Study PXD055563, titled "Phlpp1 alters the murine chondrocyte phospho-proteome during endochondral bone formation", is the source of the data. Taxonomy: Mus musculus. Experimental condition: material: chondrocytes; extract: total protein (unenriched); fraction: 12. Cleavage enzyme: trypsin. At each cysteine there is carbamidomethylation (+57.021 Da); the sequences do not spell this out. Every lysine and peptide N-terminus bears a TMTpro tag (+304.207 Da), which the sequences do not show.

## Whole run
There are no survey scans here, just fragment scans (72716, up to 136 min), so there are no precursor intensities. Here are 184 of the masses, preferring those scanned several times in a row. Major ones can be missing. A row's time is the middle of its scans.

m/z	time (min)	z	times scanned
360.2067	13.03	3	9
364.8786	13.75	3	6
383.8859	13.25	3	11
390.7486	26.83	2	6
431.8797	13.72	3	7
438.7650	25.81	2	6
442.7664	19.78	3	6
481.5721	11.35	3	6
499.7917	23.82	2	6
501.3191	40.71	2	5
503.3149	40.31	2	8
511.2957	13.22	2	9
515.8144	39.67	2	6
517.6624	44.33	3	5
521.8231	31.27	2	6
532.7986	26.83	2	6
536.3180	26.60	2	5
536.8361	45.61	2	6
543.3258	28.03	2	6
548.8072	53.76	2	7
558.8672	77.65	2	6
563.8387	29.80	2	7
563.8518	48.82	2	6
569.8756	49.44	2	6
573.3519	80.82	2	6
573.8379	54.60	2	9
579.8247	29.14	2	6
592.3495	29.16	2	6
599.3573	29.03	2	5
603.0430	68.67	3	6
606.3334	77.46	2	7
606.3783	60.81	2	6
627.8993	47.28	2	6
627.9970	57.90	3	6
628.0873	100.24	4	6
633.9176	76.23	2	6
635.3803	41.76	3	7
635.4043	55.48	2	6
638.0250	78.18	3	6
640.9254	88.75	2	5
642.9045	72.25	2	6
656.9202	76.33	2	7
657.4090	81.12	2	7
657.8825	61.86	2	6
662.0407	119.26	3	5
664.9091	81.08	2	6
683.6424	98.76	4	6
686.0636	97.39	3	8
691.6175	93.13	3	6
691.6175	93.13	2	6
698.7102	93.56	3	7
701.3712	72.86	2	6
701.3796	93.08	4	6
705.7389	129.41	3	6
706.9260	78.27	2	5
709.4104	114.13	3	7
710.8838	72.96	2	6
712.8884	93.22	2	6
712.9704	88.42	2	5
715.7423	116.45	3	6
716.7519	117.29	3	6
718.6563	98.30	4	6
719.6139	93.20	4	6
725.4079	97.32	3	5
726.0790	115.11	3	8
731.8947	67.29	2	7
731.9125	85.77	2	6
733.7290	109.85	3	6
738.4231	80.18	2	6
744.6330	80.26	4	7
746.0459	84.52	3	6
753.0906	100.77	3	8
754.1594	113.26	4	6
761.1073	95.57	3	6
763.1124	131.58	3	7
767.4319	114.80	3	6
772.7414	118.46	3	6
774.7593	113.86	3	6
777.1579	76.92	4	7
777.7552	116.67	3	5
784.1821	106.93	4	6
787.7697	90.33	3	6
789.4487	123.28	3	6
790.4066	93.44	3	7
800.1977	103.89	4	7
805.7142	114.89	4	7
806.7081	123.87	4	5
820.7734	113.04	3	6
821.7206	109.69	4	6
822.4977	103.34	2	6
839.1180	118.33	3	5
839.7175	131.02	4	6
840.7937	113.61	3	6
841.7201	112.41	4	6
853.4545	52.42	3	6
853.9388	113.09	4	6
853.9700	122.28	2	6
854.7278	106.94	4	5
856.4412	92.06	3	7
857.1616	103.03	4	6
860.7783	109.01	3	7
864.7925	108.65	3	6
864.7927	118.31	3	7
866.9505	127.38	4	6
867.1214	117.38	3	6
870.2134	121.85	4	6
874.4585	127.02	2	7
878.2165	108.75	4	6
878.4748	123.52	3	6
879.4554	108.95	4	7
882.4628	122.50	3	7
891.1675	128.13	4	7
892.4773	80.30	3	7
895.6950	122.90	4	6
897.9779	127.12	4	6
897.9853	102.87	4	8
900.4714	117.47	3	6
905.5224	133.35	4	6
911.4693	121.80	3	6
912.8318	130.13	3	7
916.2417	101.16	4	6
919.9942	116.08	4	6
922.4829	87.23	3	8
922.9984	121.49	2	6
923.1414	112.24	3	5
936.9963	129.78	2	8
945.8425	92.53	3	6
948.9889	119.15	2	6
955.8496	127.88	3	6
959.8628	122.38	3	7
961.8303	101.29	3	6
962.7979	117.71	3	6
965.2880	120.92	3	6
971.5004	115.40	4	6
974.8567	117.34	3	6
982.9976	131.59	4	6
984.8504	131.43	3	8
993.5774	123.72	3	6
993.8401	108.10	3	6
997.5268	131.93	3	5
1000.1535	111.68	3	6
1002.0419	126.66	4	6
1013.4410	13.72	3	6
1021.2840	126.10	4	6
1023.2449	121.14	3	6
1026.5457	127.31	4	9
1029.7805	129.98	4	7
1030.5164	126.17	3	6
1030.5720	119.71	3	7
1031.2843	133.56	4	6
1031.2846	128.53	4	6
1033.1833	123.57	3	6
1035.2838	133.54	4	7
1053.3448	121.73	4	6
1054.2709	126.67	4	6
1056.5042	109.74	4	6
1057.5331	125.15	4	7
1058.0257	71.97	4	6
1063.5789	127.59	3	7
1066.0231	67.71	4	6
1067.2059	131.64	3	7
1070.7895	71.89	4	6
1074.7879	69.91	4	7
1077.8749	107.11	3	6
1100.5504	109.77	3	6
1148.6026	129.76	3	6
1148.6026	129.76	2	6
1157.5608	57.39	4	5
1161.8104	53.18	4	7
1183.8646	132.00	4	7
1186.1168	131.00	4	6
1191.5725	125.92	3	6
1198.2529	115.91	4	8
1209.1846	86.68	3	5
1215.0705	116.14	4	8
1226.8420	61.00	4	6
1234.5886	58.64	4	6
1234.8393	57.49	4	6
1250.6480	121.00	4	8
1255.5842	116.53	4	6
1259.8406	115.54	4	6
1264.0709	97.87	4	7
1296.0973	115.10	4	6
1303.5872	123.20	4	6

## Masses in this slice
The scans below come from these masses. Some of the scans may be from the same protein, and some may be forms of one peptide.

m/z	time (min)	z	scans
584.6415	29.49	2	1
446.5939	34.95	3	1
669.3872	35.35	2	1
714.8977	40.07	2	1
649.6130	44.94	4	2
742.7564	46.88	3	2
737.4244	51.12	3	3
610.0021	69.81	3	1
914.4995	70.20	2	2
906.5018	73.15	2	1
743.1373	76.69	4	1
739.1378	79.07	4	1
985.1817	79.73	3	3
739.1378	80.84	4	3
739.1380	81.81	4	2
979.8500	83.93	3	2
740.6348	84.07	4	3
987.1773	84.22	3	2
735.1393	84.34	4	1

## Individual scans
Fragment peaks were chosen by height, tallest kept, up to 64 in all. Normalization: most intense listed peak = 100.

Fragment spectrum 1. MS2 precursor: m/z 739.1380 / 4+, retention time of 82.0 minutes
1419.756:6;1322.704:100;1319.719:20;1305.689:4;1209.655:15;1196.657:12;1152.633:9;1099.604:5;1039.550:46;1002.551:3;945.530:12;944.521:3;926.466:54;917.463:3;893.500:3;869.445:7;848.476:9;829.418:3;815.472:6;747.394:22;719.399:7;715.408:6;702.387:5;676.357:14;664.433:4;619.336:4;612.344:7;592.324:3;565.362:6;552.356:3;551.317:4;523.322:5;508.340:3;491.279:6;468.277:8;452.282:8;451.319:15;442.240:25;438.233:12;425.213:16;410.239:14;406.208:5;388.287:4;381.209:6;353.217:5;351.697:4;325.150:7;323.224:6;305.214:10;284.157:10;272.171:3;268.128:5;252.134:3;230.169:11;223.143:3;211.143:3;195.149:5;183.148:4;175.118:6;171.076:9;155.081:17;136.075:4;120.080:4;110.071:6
Top candidate: GEQGAP[Oxidation]GPSGFQGLPGPPGPPGEGGK - 70%; else another sequence or form - 30%
Peak labels:
120.080  imm(F)
305.214  whole tag
451.319  y1
491.279  b2
508.340  y2
565.362  y3
619.336  b3
676.357  b4
719.399  a5
747.394  b5
848.476  y6
917.463  b7
945.530  y7
1002.551  y8
1099.604  y9
1196.657  y10

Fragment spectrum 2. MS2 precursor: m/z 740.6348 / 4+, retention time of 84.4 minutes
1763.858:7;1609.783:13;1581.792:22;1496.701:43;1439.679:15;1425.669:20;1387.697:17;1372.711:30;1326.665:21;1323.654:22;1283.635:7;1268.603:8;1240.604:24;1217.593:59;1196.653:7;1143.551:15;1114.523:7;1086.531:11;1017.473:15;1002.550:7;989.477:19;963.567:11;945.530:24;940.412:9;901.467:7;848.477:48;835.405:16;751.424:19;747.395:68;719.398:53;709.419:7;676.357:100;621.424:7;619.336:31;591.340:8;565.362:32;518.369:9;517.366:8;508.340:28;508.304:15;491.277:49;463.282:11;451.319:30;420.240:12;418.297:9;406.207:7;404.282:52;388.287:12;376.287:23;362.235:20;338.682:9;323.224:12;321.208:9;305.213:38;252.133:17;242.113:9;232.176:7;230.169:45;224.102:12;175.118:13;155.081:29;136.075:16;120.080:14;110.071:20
Top candidate: no confident match

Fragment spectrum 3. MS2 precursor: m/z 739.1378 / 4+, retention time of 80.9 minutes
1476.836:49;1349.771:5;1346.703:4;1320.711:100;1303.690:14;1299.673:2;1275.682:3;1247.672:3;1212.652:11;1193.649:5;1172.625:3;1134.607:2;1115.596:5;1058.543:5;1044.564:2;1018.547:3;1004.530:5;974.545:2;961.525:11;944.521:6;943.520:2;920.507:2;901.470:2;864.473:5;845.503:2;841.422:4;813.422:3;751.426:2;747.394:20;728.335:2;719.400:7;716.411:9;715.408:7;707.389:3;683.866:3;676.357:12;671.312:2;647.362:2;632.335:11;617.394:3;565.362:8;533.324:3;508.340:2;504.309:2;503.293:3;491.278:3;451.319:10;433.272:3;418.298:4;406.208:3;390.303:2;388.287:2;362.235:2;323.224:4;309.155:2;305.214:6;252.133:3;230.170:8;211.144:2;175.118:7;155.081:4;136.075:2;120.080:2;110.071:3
Top candidate: GEQGAPGPSGFQGLPGPPGPP[Oxidation]GEGGK - 90%
Peak labels:
120.080  imm(F)
252.133  int. PGP
305.214  whole tag
309.155  int. GPPG
362.235  b1
406.208  int. PGPPG
451.319  y1
491.278  b2
508.340  y2
565.362  y3
676.357  b4
683.866  y12²⁺
719.400  a5
747.394  b5
751.426  y5
864.473  y6
901.470  b7
943.520  y7-H2O
961.525  y7
1018.547  y8
1115.596  y9
1212.652  y10

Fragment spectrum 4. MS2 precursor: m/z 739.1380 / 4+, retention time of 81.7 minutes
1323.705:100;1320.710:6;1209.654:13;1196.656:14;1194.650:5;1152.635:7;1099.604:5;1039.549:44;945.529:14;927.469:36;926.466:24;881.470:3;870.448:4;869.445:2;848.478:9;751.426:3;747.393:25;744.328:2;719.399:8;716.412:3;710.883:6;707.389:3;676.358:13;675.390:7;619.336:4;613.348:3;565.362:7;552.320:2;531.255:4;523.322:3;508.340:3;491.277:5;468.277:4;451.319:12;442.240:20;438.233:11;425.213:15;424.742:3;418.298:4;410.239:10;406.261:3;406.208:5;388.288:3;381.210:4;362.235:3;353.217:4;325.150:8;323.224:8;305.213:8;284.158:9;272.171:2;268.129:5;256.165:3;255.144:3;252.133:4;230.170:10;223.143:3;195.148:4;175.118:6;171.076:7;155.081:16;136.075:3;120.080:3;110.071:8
Top candidate: GEQGAP[Oxidation]GPSGFQGLPGPPGPPGEGGK - 35%; else GEQGAPGPSGFQGLP[Oxidation]GPPGPPGEGGK - 35%; else another sequence or form - 30%
Peak labels under the best match:
120.080  imm(F)
252.133  int. PGP
268.129  int. P[Oxidation]GP
305.213  whole tag
362.235  b1
406.208  int. PGPPG
424.742  y6²⁺
451.319  y1
491.277  b2
508.340  y2
565.362  y3
619.336  b3
676.358  b4
719.399  a5
747.393  b5
751.426  y5
848.478  y6
945.529  y7
1099.604  y9
1196.656  y10

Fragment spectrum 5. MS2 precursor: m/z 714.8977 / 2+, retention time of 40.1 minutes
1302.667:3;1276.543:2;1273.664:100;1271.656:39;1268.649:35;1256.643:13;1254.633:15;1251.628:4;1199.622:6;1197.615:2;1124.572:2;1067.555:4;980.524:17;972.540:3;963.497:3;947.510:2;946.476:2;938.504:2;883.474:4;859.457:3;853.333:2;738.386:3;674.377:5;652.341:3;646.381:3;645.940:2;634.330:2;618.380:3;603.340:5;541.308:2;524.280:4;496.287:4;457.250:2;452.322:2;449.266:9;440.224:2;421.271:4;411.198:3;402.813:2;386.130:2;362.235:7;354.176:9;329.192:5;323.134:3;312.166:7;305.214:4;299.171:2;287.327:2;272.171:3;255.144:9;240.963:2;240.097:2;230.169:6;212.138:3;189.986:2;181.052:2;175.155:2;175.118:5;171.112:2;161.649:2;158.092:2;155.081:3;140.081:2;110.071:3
Top candidate: GSPGAQGLQGPR - 99%
Peak labels:
158.092  y1-NH3
175.118  y1
255.144  y2-NH3
272.171  y2
299.171  int. QGL
305.214  whole tag
312.166  y3-NH3
329.192  y3
354.176  int. PGAQ
362.235  b1
411.198  int. PGAQG
421.271  a2
440.224  y4-NH3
449.266  b2
457.250  y4
524.280  int. PGAQGL
603.340  b4
646.381  a5
674.377  b5
738.386  y7-NH3
859.457  b7
883.474  y9
963.497  y10-NH3
972.540  b8
980.524  y10
1067.555  y11

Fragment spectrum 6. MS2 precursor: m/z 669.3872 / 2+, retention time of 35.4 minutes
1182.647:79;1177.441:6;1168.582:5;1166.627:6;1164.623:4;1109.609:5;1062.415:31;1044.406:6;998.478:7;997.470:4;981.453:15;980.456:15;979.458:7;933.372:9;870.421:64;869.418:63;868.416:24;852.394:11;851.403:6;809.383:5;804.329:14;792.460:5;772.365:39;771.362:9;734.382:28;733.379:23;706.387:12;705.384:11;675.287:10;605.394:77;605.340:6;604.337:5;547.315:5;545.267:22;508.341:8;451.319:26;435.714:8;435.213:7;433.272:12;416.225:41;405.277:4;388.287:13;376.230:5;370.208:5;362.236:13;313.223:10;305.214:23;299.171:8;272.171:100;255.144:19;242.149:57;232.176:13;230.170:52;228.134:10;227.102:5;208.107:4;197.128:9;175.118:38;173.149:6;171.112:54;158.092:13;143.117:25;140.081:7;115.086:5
Top candidate: GANGEPGK - 99%
Peak labels:
305.214  whole tag
362.236  b1
405.277  a2
433.272  b2
451.319  y1
508.341  y2
547.315  b3
604.337  b4
605.394  y3
705.384  a5
733.379  b5
870.421  b7-NH3

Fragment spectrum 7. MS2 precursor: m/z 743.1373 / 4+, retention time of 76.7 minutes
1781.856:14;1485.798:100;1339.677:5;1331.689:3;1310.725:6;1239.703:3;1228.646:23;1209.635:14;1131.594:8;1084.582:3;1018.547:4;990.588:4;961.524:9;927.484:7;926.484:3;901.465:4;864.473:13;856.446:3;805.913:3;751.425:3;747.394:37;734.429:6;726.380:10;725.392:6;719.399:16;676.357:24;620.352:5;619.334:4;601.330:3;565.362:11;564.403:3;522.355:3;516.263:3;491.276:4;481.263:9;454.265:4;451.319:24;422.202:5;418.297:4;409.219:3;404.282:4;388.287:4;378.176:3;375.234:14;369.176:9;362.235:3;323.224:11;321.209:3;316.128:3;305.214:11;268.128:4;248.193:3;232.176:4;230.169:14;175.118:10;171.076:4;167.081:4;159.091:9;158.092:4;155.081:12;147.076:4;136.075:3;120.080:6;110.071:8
Against scan 3, this peptide measures about 16.00 Da heavier. Shared peaks include that scan's b5, b7, y1, y3, y5, y6, y7 and y8. Moved by the same mass: scan 3's y9 to 1131.594, y10 to 1228.646.
Top candidate: GEQGAPGPSGFQGLPGPP[Oxidation]GPP[Oxidation]GEGGK - 75%; else another sequence or form - 25%
Peak labels:
120.080  imm(F)
268.128  int. GPP[Oxidation]
305.214  whole tag
362.235  b1
422.202  int. PGPP[Oxidation]G
451.319  y1
481.263  y7²⁺
491.276  b2
565.362  y3
601.330  b3-H2O
619.334  b3
676.357  b4
719.399  a5
747.394  b5
751.425  y5
864.473  y6
901.465  b7
961.524  y7
1018.547  y8
1131.594  y9
1228.646  y10

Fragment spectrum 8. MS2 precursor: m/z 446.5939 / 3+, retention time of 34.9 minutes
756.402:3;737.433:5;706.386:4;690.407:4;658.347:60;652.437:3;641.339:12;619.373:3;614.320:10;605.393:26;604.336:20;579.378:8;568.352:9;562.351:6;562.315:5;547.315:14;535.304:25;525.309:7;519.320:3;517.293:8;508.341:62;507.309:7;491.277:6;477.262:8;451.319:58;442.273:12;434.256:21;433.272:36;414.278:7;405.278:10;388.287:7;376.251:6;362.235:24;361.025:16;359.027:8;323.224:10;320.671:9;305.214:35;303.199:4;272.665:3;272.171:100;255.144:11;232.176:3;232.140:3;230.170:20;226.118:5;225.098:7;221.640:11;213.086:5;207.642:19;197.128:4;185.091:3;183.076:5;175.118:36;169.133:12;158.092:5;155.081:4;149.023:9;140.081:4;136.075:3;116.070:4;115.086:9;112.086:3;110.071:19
Same neutral mass as scan 6, in a different charge state and at about the same time. Recurring here: scan 6's b1, b2, b3, b4, y1, y2 and y3.
Top candidate: GANGEPGK - 99%
Peak labels:
303.199  y3²⁺
305.214  whole tag
362.235  b1
405.278  a2
433.272  b2
451.319  y1
508.341  y2
519.320  a3
547.315  b3
604.336  b4
605.393  y3

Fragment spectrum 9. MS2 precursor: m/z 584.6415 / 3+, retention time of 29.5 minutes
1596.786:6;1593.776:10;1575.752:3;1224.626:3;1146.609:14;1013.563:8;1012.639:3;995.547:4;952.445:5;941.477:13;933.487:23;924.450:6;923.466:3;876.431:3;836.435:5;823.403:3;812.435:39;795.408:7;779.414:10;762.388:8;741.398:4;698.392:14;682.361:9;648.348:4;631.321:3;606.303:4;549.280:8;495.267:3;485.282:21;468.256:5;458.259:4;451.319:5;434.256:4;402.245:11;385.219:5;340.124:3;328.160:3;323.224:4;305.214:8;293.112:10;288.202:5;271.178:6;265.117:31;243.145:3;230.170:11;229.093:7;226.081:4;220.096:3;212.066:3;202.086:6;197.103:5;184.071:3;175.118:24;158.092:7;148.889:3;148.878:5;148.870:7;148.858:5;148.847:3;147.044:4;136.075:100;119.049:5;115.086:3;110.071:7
Top candidate: GEDGRPGPPGPQGAR - 99%
Peak labels:
158.092  y1-NH3
175.118  y1
305.214  whole tag
606.303  b3
631.321  y13²⁺
682.361  y7
762.388  y8-NH3
779.414  y8
836.435  y9
933.487  y10
1146.609  y12
1224.626  b10

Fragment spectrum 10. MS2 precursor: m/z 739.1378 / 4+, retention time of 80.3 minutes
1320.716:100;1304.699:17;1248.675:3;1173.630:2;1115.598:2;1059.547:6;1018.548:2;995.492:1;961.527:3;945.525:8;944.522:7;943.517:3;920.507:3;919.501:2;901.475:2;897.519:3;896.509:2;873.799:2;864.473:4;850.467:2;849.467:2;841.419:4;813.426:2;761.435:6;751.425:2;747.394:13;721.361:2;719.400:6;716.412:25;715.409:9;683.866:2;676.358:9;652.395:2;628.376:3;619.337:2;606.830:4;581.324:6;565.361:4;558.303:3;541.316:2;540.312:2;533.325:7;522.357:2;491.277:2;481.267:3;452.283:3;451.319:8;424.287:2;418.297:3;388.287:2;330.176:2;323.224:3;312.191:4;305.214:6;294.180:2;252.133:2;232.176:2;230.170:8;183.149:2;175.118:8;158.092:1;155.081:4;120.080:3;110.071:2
The same precursor as scan 3. Recurring here: that scan's y1, y3, y5, y6, y7, y8, y9 and y12²⁺.
Top candidate: GEQGAPGPSGFQGLPGPPGPP[Oxidation]GEGGK - 90%
Peak labels:
120.080  imm(F)
305.214  whole tag
451.319  y1
481.267  y7²⁺
491.277  b2
558.303  y9²⁺
565.361  y3
606.830  y10²⁺
619.337  b3
676.358  b4
683.866  y12²⁺
719.400  a5
747.394  b5
751.425  y5
864.473  y6
901.475  b7
943.517  y7-H2O
961.527  y7
1018.548  y8
1115.598  y9

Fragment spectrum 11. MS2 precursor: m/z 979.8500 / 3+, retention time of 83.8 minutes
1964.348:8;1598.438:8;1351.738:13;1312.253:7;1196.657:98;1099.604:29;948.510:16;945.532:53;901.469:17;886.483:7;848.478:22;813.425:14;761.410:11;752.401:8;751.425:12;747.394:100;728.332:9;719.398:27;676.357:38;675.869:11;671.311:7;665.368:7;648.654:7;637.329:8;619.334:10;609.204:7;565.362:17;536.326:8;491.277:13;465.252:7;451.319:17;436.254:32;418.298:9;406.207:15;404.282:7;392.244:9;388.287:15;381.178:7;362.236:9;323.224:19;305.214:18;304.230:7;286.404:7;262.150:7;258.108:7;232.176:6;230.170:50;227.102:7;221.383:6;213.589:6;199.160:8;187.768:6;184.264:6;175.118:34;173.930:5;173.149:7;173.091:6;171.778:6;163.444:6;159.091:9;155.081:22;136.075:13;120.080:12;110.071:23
Against scan 3, the neutral mass is about 15.99 Da lighter. Shared peaks include scan 3's b1, b2, b4, b5, b7, y1, y3 and y5. Moved by the same mass, divided by the ion's charge: scan 3's y6 to 848.478, y7 to 945.532, y9 to 1099.604, y10 to 1196.657, y12²⁺ to 675.869.
Top candidate: GEQGAPGPSGFQGLPGPPGPPGEGGK - 99%
Peak labels:
120.080  imm(F)
155.081  int. PG
258.108  int. EQ
305.214  whole tag
362.236  b1
381.178  int. PPGE
406.207  int. PGPPG
451.319  y1
491.277  b2
565.362  y3
619.334  b3
675.869  y12²⁺
676.357  b4
719.398  a5
747.394  b5
751.425  y5
848.478  y6
901.469  b7
945.532  y7
1099.604  y9
1196.657  y10

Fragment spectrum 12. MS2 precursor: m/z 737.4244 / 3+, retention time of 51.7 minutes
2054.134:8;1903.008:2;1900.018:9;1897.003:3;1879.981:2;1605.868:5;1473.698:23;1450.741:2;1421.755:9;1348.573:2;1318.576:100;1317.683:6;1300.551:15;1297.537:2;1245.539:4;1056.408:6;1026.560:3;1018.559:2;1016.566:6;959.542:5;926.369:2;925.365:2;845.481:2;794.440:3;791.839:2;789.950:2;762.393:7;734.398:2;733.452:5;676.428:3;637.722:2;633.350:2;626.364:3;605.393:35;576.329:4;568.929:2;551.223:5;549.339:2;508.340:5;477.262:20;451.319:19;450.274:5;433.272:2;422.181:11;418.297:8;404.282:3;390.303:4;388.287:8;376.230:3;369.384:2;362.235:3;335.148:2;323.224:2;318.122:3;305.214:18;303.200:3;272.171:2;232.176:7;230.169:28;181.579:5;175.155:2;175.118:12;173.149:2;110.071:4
Top candidate: GDVGEKGPEGAPGK - 99%
Peak labels:
303.200  y3²⁺
305.214  whole tag
362.235  b1
451.319  y1
477.262  b2
508.340  y2
576.329  b3
605.393  y3
626.364  b7²⁺
633.350  b4
676.428  y4
733.452  y5
734.398  a5
762.393  b5
794.440  b11-H2O²⁺
959.542  y7
1016.566  y8
1605.868  b11

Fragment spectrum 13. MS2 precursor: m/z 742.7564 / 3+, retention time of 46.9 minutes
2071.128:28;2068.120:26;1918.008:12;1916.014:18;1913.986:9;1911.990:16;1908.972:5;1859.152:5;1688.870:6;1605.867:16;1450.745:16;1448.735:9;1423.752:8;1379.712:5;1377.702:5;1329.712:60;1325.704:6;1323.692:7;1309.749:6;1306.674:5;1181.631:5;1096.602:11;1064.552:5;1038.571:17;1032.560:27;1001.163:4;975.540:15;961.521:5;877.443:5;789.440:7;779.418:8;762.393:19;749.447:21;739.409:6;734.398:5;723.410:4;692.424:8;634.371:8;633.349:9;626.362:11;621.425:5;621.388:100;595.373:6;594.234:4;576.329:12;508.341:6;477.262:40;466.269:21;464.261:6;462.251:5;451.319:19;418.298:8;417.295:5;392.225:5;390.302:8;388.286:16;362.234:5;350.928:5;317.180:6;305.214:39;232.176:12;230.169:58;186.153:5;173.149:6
Against scan 12, this peptide measures about 16.00 Da heavier. Shared peaks include that scan's b2, b3, b4, b5, b7²⁺, b11, y1 and y2. Moved by the same mass: that scan's y3 to 621.388, y4 to 692.424, y5 to 749.447, y7 to 975.540, y8 to 1032.560.
Top candidate: GDVGEKGPEGAP[Oxidation]GK - 90%
Peak labels:
305.214  whole tag
362.234  b1
451.319  y1
477.262  b2
508.341  y2
576.329  b3
621.388  y3
626.362  b7²⁺
633.349  b4
692.424  y4
734.398  a5
739.409  b9²⁺
749.447  y5
762.393  b5
975.540  y7
1032.560  y8
1605.867  b11

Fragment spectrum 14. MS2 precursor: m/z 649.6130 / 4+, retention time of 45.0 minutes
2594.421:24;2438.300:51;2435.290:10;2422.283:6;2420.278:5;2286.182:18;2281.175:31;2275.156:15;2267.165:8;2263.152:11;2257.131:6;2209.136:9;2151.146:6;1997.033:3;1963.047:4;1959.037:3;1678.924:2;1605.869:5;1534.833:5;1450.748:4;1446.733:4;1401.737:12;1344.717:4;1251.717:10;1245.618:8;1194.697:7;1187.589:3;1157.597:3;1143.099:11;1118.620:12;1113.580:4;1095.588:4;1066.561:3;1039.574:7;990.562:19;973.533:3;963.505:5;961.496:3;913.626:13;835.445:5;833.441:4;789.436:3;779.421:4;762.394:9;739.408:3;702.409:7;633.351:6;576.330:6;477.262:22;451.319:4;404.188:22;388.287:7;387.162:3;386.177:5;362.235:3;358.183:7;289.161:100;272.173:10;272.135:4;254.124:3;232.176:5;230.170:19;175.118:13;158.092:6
Relative to scan 12, this peptide measures about 385.17 Da heavier. The peaks in common include that scan's b1, b2, b3, b4, b5 and b11. Moved by the same mass: scan 12's y3 to 990.562 (y7 here), y5 to 1118.620 (y9 here), y7 to 1344.717 (y11 here), y8 to 1401.737 (y12 here).
Top candidate: GDVGEKGPEGAPGKDGGR - 99%
Peak labels:
158.092  y1-NH3
175.118  y1
272.135  y3-NH3
289.161  y3
362.235  b1
386.177  y4-H2O
387.162  y4-NH3
404.188  y4
477.262  b2
576.330  b3
633.351  b4
702.409  int. PGKD
739.408  b9²⁺
762.394  b5
973.533  y7-NH3
990.562  y7
1118.620  y9
1194.697  b6
1251.717  b7
1344.717  y11
1401.737  y12
1534.833  b10
1605.869  b11

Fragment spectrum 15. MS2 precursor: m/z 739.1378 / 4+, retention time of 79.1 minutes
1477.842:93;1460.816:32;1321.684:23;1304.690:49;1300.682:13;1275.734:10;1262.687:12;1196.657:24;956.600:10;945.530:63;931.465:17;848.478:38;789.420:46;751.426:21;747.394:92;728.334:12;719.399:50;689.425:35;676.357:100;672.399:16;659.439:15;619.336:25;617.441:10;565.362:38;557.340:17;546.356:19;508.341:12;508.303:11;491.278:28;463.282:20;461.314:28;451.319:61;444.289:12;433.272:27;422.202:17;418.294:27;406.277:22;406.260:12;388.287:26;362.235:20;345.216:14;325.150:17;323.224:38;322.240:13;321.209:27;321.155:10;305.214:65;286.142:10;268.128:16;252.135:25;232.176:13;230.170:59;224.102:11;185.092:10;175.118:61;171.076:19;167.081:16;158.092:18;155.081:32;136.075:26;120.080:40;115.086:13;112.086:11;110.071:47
Top candidate: GEQGAP[Oxidation]GPSGFQGLPGPPGPPGEGGK - 15%; else GEQGAPGPSGFQGLP[Oxidation]GPPGPPGEGGK - 15%; else GEQGAPGPSGFQGLPGPP[Oxidation]GPPGEGGK - 5%; else another sequence or form - 65%
Peak labels under the best match:
120.080  imm(F)
252.135  int. PGP
268.128  int. P[Oxidation]GP
305.214  whole tag
362.235  b1
451.319  y1
463.282  a2
491.278  b2
508.341  y2
565.362  y3
619.336  b3
676.357  b4
719.399  a5
747.394  b5
751.426  y5
848.478  y6
945.530  y7
1196.657  y10

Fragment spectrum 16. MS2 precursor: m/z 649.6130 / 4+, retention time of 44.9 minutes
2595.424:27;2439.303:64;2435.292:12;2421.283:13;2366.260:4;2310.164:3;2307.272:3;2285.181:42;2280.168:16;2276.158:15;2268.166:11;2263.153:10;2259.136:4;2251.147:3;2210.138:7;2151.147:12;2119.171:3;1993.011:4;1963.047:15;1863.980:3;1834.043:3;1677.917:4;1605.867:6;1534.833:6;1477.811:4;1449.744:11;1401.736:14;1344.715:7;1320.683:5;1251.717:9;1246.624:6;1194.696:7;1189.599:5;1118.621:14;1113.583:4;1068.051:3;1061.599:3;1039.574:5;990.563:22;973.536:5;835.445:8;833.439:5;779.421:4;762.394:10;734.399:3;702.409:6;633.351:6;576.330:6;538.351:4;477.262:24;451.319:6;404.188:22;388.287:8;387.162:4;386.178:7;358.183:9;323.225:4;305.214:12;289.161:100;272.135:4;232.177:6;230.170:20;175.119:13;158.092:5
Same precursor as scan 14 and at about the same time. Shared peaks include that scan's b11, y1, y3, y4, y7, y9, y11 and y12.
Top candidate: GDVGEKGPEGAPGKDGGR - 99%
Peak labels:
158.092  y1-NH3
175.119  y1
272.135  y3-NH3
289.161  y3
305.214  whole tag
386.178  y4-H2O
387.162  y4-NH3
404.188  y4
477.262  b2
576.330  b3
633.351  b4
702.409  int. PGKD
734.399  a5
762.394  b5
973.536  y7-NH3
990.563  y7
1061.599  y8
1118.621  y9
1194.696  b6
1251.717  b7
1344.715  y11
1401.736  y12
1477.811  b9
1534.833  b10
1605.867  b11
1834.043  y13
2119.171  y16
2307.272  b15
2595.424  precursor

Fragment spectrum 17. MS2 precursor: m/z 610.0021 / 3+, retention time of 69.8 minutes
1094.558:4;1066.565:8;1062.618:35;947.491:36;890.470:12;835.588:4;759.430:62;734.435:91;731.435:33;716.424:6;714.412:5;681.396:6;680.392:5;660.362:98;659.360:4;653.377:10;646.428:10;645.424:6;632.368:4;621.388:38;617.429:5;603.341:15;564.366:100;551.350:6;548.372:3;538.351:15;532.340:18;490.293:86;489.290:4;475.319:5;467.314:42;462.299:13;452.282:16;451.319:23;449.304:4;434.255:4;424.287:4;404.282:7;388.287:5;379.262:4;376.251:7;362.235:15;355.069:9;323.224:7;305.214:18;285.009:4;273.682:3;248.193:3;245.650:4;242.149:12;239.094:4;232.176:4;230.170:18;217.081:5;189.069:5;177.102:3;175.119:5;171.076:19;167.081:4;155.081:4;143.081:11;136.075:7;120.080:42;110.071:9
Top candidate: GQP[Oxidation]GVMGFP[Oxidation]GP[Oxidation]K - 75%; else another sequence or form - 25%
Peak labels:
120.080  imm(F)
143.081  int. P[Oxidation]G-CO
171.076  int. P[Oxidation]G
189.069  int. MG
305.214  whole tag
362.235  b1
451.319  y1
462.299  a2
490.293  b2
564.366  y2
603.341  b3
621.388  y3
632.368  a4
660.362  b4
716.424  y4-H2O
731.435  a5
734.435  y4
759.430  b5
890.470  b6
947.491  b7
1066.565  a8
1094.558  b8

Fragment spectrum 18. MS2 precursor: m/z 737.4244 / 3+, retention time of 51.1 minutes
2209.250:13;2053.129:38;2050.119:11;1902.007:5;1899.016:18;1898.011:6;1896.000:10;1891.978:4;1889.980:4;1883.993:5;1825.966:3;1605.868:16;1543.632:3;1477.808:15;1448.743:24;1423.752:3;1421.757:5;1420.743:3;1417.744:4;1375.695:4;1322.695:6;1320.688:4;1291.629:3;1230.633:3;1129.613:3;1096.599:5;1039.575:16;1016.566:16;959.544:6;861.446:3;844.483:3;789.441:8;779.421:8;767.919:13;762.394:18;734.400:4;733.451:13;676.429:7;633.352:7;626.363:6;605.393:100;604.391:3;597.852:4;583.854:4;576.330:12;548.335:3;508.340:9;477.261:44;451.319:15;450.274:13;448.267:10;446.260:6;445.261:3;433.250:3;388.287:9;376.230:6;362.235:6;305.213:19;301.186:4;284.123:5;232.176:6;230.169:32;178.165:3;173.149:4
Same precursor as scan 12. Shared peaks include that scan's b11, y1, y2, y3, y4, y5, y7 and y8.
Top candidate: GDVGEKGPEGAPGK - 99%
Peak labels:
284.123  int. GPE
305.213  whole tag
362.235  b1
451.319  y1
477.261  b2
508.340  y2
548.335  a3
576.330  b3
597.852  b6²⁺
605.393  y3
626.363  b7²⁺
633.352  b4
676.429  y4
733.451  y5
734.400  a5
762.394  b5
767.919  b10²⁺
844.483  y6-H2O
959.544  y7
1016.566  y8
1477.808  b9
1605.868  b11

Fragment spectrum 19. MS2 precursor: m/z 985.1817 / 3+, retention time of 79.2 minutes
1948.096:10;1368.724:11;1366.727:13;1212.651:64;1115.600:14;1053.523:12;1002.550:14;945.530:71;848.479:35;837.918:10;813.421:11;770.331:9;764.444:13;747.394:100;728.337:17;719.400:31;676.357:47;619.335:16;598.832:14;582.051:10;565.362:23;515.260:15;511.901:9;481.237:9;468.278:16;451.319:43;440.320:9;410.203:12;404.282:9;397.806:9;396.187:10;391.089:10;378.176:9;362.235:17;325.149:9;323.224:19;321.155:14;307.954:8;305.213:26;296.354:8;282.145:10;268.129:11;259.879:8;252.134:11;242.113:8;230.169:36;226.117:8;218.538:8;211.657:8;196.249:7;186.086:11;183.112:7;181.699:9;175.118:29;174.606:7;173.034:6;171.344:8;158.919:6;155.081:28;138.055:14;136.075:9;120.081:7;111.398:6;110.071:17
Top candidate: GEQGAPGPSGFQGLPGPP[Oxidation]GPPGEGGK - 40%; else another sequence or form - 60%
Peak labels:
120.081  imm(F)
155.081  int. PG
186.086  int. QG
226.117  int. GAP
242.113  int. GPS
252.134  int. PGP
268.129  int. GPP[Oxidation]
305.213  whole tag
325.149  int. GPP[Oxidation]G
362.235  b1
396.187  int. PGPSG
451.319  y1
565.362  y3
619.335  b3
676.357  b4
719.400  a5
747.394  b5
848.479  y6
945.530  y7
1002.550  y8
1115.600  y9
1212.651  y10
1366.727  y12

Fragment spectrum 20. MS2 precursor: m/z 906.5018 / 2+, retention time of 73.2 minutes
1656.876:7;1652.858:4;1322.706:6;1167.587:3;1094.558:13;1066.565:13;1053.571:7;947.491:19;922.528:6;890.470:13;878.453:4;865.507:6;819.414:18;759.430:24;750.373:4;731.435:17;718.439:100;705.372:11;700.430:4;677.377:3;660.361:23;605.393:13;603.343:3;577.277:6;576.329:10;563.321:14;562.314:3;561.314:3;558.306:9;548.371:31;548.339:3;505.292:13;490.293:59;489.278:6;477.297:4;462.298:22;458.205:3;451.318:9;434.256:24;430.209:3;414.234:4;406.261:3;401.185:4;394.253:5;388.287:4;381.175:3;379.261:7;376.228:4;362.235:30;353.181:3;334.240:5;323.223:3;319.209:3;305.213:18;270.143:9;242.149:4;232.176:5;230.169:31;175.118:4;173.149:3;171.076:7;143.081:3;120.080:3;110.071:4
Top candidate: GQP[Oxidation]GVMGFP[Oxidation]GPK - 90%
Peak labels:
120.080  imm(F)
143.081  int. P[Oxidation]G-CO
171.076  int. P[Oxidation]G
270.143  int. P[Oxidation]GV
305.213  whole tag
334.240  a1
362.235  b1
401.185  int. P[Oxidation]GVM
451.318  y1
458.205  int. P[Oxidation]GVMG
462.298  a2
490.293  b2
548.371  y2
603.343  b3
605.393  y3
660.361  b4
700.430  y4-H2O
718.439  y4
731.435  a5
759.430  b5
865.507  y5
890.470  b6
922.528  y6
947.491  b7
1053.571  y7
1066.565  a8
1094.558  b8
1322.706  y10

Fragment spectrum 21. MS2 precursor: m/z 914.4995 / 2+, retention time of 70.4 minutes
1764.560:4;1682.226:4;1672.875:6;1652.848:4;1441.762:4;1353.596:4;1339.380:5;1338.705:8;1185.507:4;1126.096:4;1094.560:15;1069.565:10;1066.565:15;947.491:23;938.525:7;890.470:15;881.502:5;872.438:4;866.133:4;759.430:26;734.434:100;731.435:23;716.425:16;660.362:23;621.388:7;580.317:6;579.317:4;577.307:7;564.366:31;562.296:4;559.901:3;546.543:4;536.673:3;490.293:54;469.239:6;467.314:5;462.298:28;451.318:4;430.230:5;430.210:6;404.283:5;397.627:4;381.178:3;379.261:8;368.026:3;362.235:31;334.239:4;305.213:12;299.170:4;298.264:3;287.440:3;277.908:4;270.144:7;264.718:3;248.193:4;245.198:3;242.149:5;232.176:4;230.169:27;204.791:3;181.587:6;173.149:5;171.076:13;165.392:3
Compared with scan 20, this peptide measures about 16.00 Da heavier. Recurring here: scan 20's b1, b2, b4, b5, b6, b7, b8 and y1. Shifted by that mass: scan 20's y2 to 564.366, y3 to 621.388, y4 to 734.434, y5 to 881.502, y6 to 938.525.
Top candidate: GQP[Oxidation]GVMGFP[Oxidation]GP[Oxidation]K - 75%; else another sequence or form - 25%
Peak labels:
171.076  int. P[Oxidation]G
270.144  int. P[Oxidation]GV
305.213  whole tag
334.239  a1
362.235  b1
451.318  y1
462.298  a2
490.293  b2
564.366  y2
621.388  y3
660.362  b4
716.425  y4-H2O
731.435  a5
734.434  y4
759.430  b5
881.502  y5
890.470  b6
938.525  y6
947.491  b7
1066.565  a8
1069.565  y7
1094.560  b8
1338.705  y10

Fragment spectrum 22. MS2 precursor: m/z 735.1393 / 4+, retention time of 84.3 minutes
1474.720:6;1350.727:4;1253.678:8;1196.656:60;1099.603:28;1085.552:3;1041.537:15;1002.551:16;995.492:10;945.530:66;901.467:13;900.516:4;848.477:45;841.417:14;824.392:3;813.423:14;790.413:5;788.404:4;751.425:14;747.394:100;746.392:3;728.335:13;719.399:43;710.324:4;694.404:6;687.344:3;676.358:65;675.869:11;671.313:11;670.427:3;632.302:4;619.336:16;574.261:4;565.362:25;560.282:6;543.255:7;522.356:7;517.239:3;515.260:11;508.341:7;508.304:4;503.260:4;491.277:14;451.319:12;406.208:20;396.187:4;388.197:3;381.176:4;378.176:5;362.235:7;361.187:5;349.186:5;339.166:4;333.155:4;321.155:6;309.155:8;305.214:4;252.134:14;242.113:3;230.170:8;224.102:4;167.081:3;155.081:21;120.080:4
The same neutral mass as scan 11, in a different charge state. Shared peaks include that scan's y1, y3, y5, y6, y7, y9, y10 and y12²⁺.
Top candidate: GEQGAPGPSGFQGLPGPPGPPGEGGK - 99%
Peak labels:
120.080  imm(F)
155.081  int. PG
224.102  int. GPS-H2O
242.113  int. GPS
252.134  int. PGP
305.214  whole tag
309.155  int. GPPG
333.155  int. GFQ
339.166  int. PGPS
349.186  int. PGPP
362.235  b1
381.176  int. PPGE
396.187  int. PGPSG
406.208  int. PGPPG
451.319  y1
491.277  b2
503.260  int. PGPPGP
508.341  y2
517.239  int. PSGFQ
543.255  int. PGPSGF
565.362  y3
574.261  int. PSGFQG
619.336  b3
675.869  y12²⁺
676.358  b4
694.404  y4
719.399  a5
747.394  b5
751.425  y5
848.477  y6
901.467  b7
945.530  y7
1002.551  y8
1085.552  b9
1099.603  y9
1196.656  y10
1253.678  y11
1350.727  y12
1474.720  b13

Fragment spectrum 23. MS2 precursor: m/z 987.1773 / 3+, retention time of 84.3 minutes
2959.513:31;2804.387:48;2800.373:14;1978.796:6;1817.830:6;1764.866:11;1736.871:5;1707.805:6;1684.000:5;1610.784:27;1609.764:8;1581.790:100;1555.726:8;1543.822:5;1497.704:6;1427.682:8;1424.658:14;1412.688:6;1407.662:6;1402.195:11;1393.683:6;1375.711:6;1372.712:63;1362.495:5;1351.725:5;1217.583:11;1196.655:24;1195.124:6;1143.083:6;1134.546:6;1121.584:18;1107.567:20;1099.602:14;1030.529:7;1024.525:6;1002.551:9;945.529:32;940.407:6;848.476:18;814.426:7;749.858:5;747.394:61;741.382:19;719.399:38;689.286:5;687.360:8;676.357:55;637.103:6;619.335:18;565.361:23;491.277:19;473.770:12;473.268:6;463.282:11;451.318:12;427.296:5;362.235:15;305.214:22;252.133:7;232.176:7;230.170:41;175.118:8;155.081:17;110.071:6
Top candidate: no reliable match

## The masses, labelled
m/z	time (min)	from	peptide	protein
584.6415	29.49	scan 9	GEDGRPGPPGPQGAR	Col2a1
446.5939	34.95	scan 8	GANGEPGK	Col2a1
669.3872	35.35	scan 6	GANGEPGK	Col2a1
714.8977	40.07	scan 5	GSPGAQGLQGPR	Col2a1
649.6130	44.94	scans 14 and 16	GDVGEKGPEGAPGKDGGR	Col2a1
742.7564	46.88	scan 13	GDVGEKGPEGAP[Oxidation]GK	Col2a1
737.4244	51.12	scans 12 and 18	GDVGEKGPEGAPGK	Col2a1
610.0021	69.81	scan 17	GQP[Oxidation]GVMGFP[Oxidation]GP[Oxidation]K (uncertain)	Col2a1 (or a close relative), if the peptide is right
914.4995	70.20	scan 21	GQP[Oxidation]GVMGFP[Oxidation]GP[Oxidation]K (uncertain)	Col2a1 (or a close relative), if the peptide is right
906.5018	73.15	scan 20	GQP[Oxidation]GVMGFP[Oxidation]GPK	Col2a1 (or a close relative)
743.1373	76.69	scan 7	GEQGAPGPSGFQGLPGPP[Oxidation]GPP[Oxidation]GEGGK (uncertain)	Col2a1, if the peptide is right
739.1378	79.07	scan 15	GEQGAP[Oxidation]GPSGFQGLPGPPGPPGEGGK (only a guess)	Col2a1, if the peptide is right
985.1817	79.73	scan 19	GEQGAPGPSGFQGLPGPP[Oxidation]GPPGEGGK (only a guess)	Col2a1, if the peptide is right
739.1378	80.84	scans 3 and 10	GEQGAPGPSGFQGLPGPPGPP[Oxidation]GEGGK	Col2a1
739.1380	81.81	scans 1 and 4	GEQGAP[Oxidation]GPSGFQGLPGPPGPPGEGGK (uncertain)	Col2a1, if the peptide is right
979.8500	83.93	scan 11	GEQGAPGPSGFQGLPGPPGPPGEGGK	Col2a1
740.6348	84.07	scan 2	unknown	-
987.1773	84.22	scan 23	unknown	-
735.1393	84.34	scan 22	GEQGAPGPSGFQGLPGPPGPPGEGGK	Col2a1

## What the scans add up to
- Scans 3, 5, 6, 8, 9, 10, 11, 12, 13, 14, 16, 18, 20 and 22: 7 peptides of Collagen alpha-1(II) chain (Col2a1, P28481). These scans cover residues 582-616, 654-679, 708-719 and 768-785 of its 1487 residues. 1 of the peptides could also come from a close relative. Scans 1, 4, 7, 15, 17, 19 and 21 may belong here too.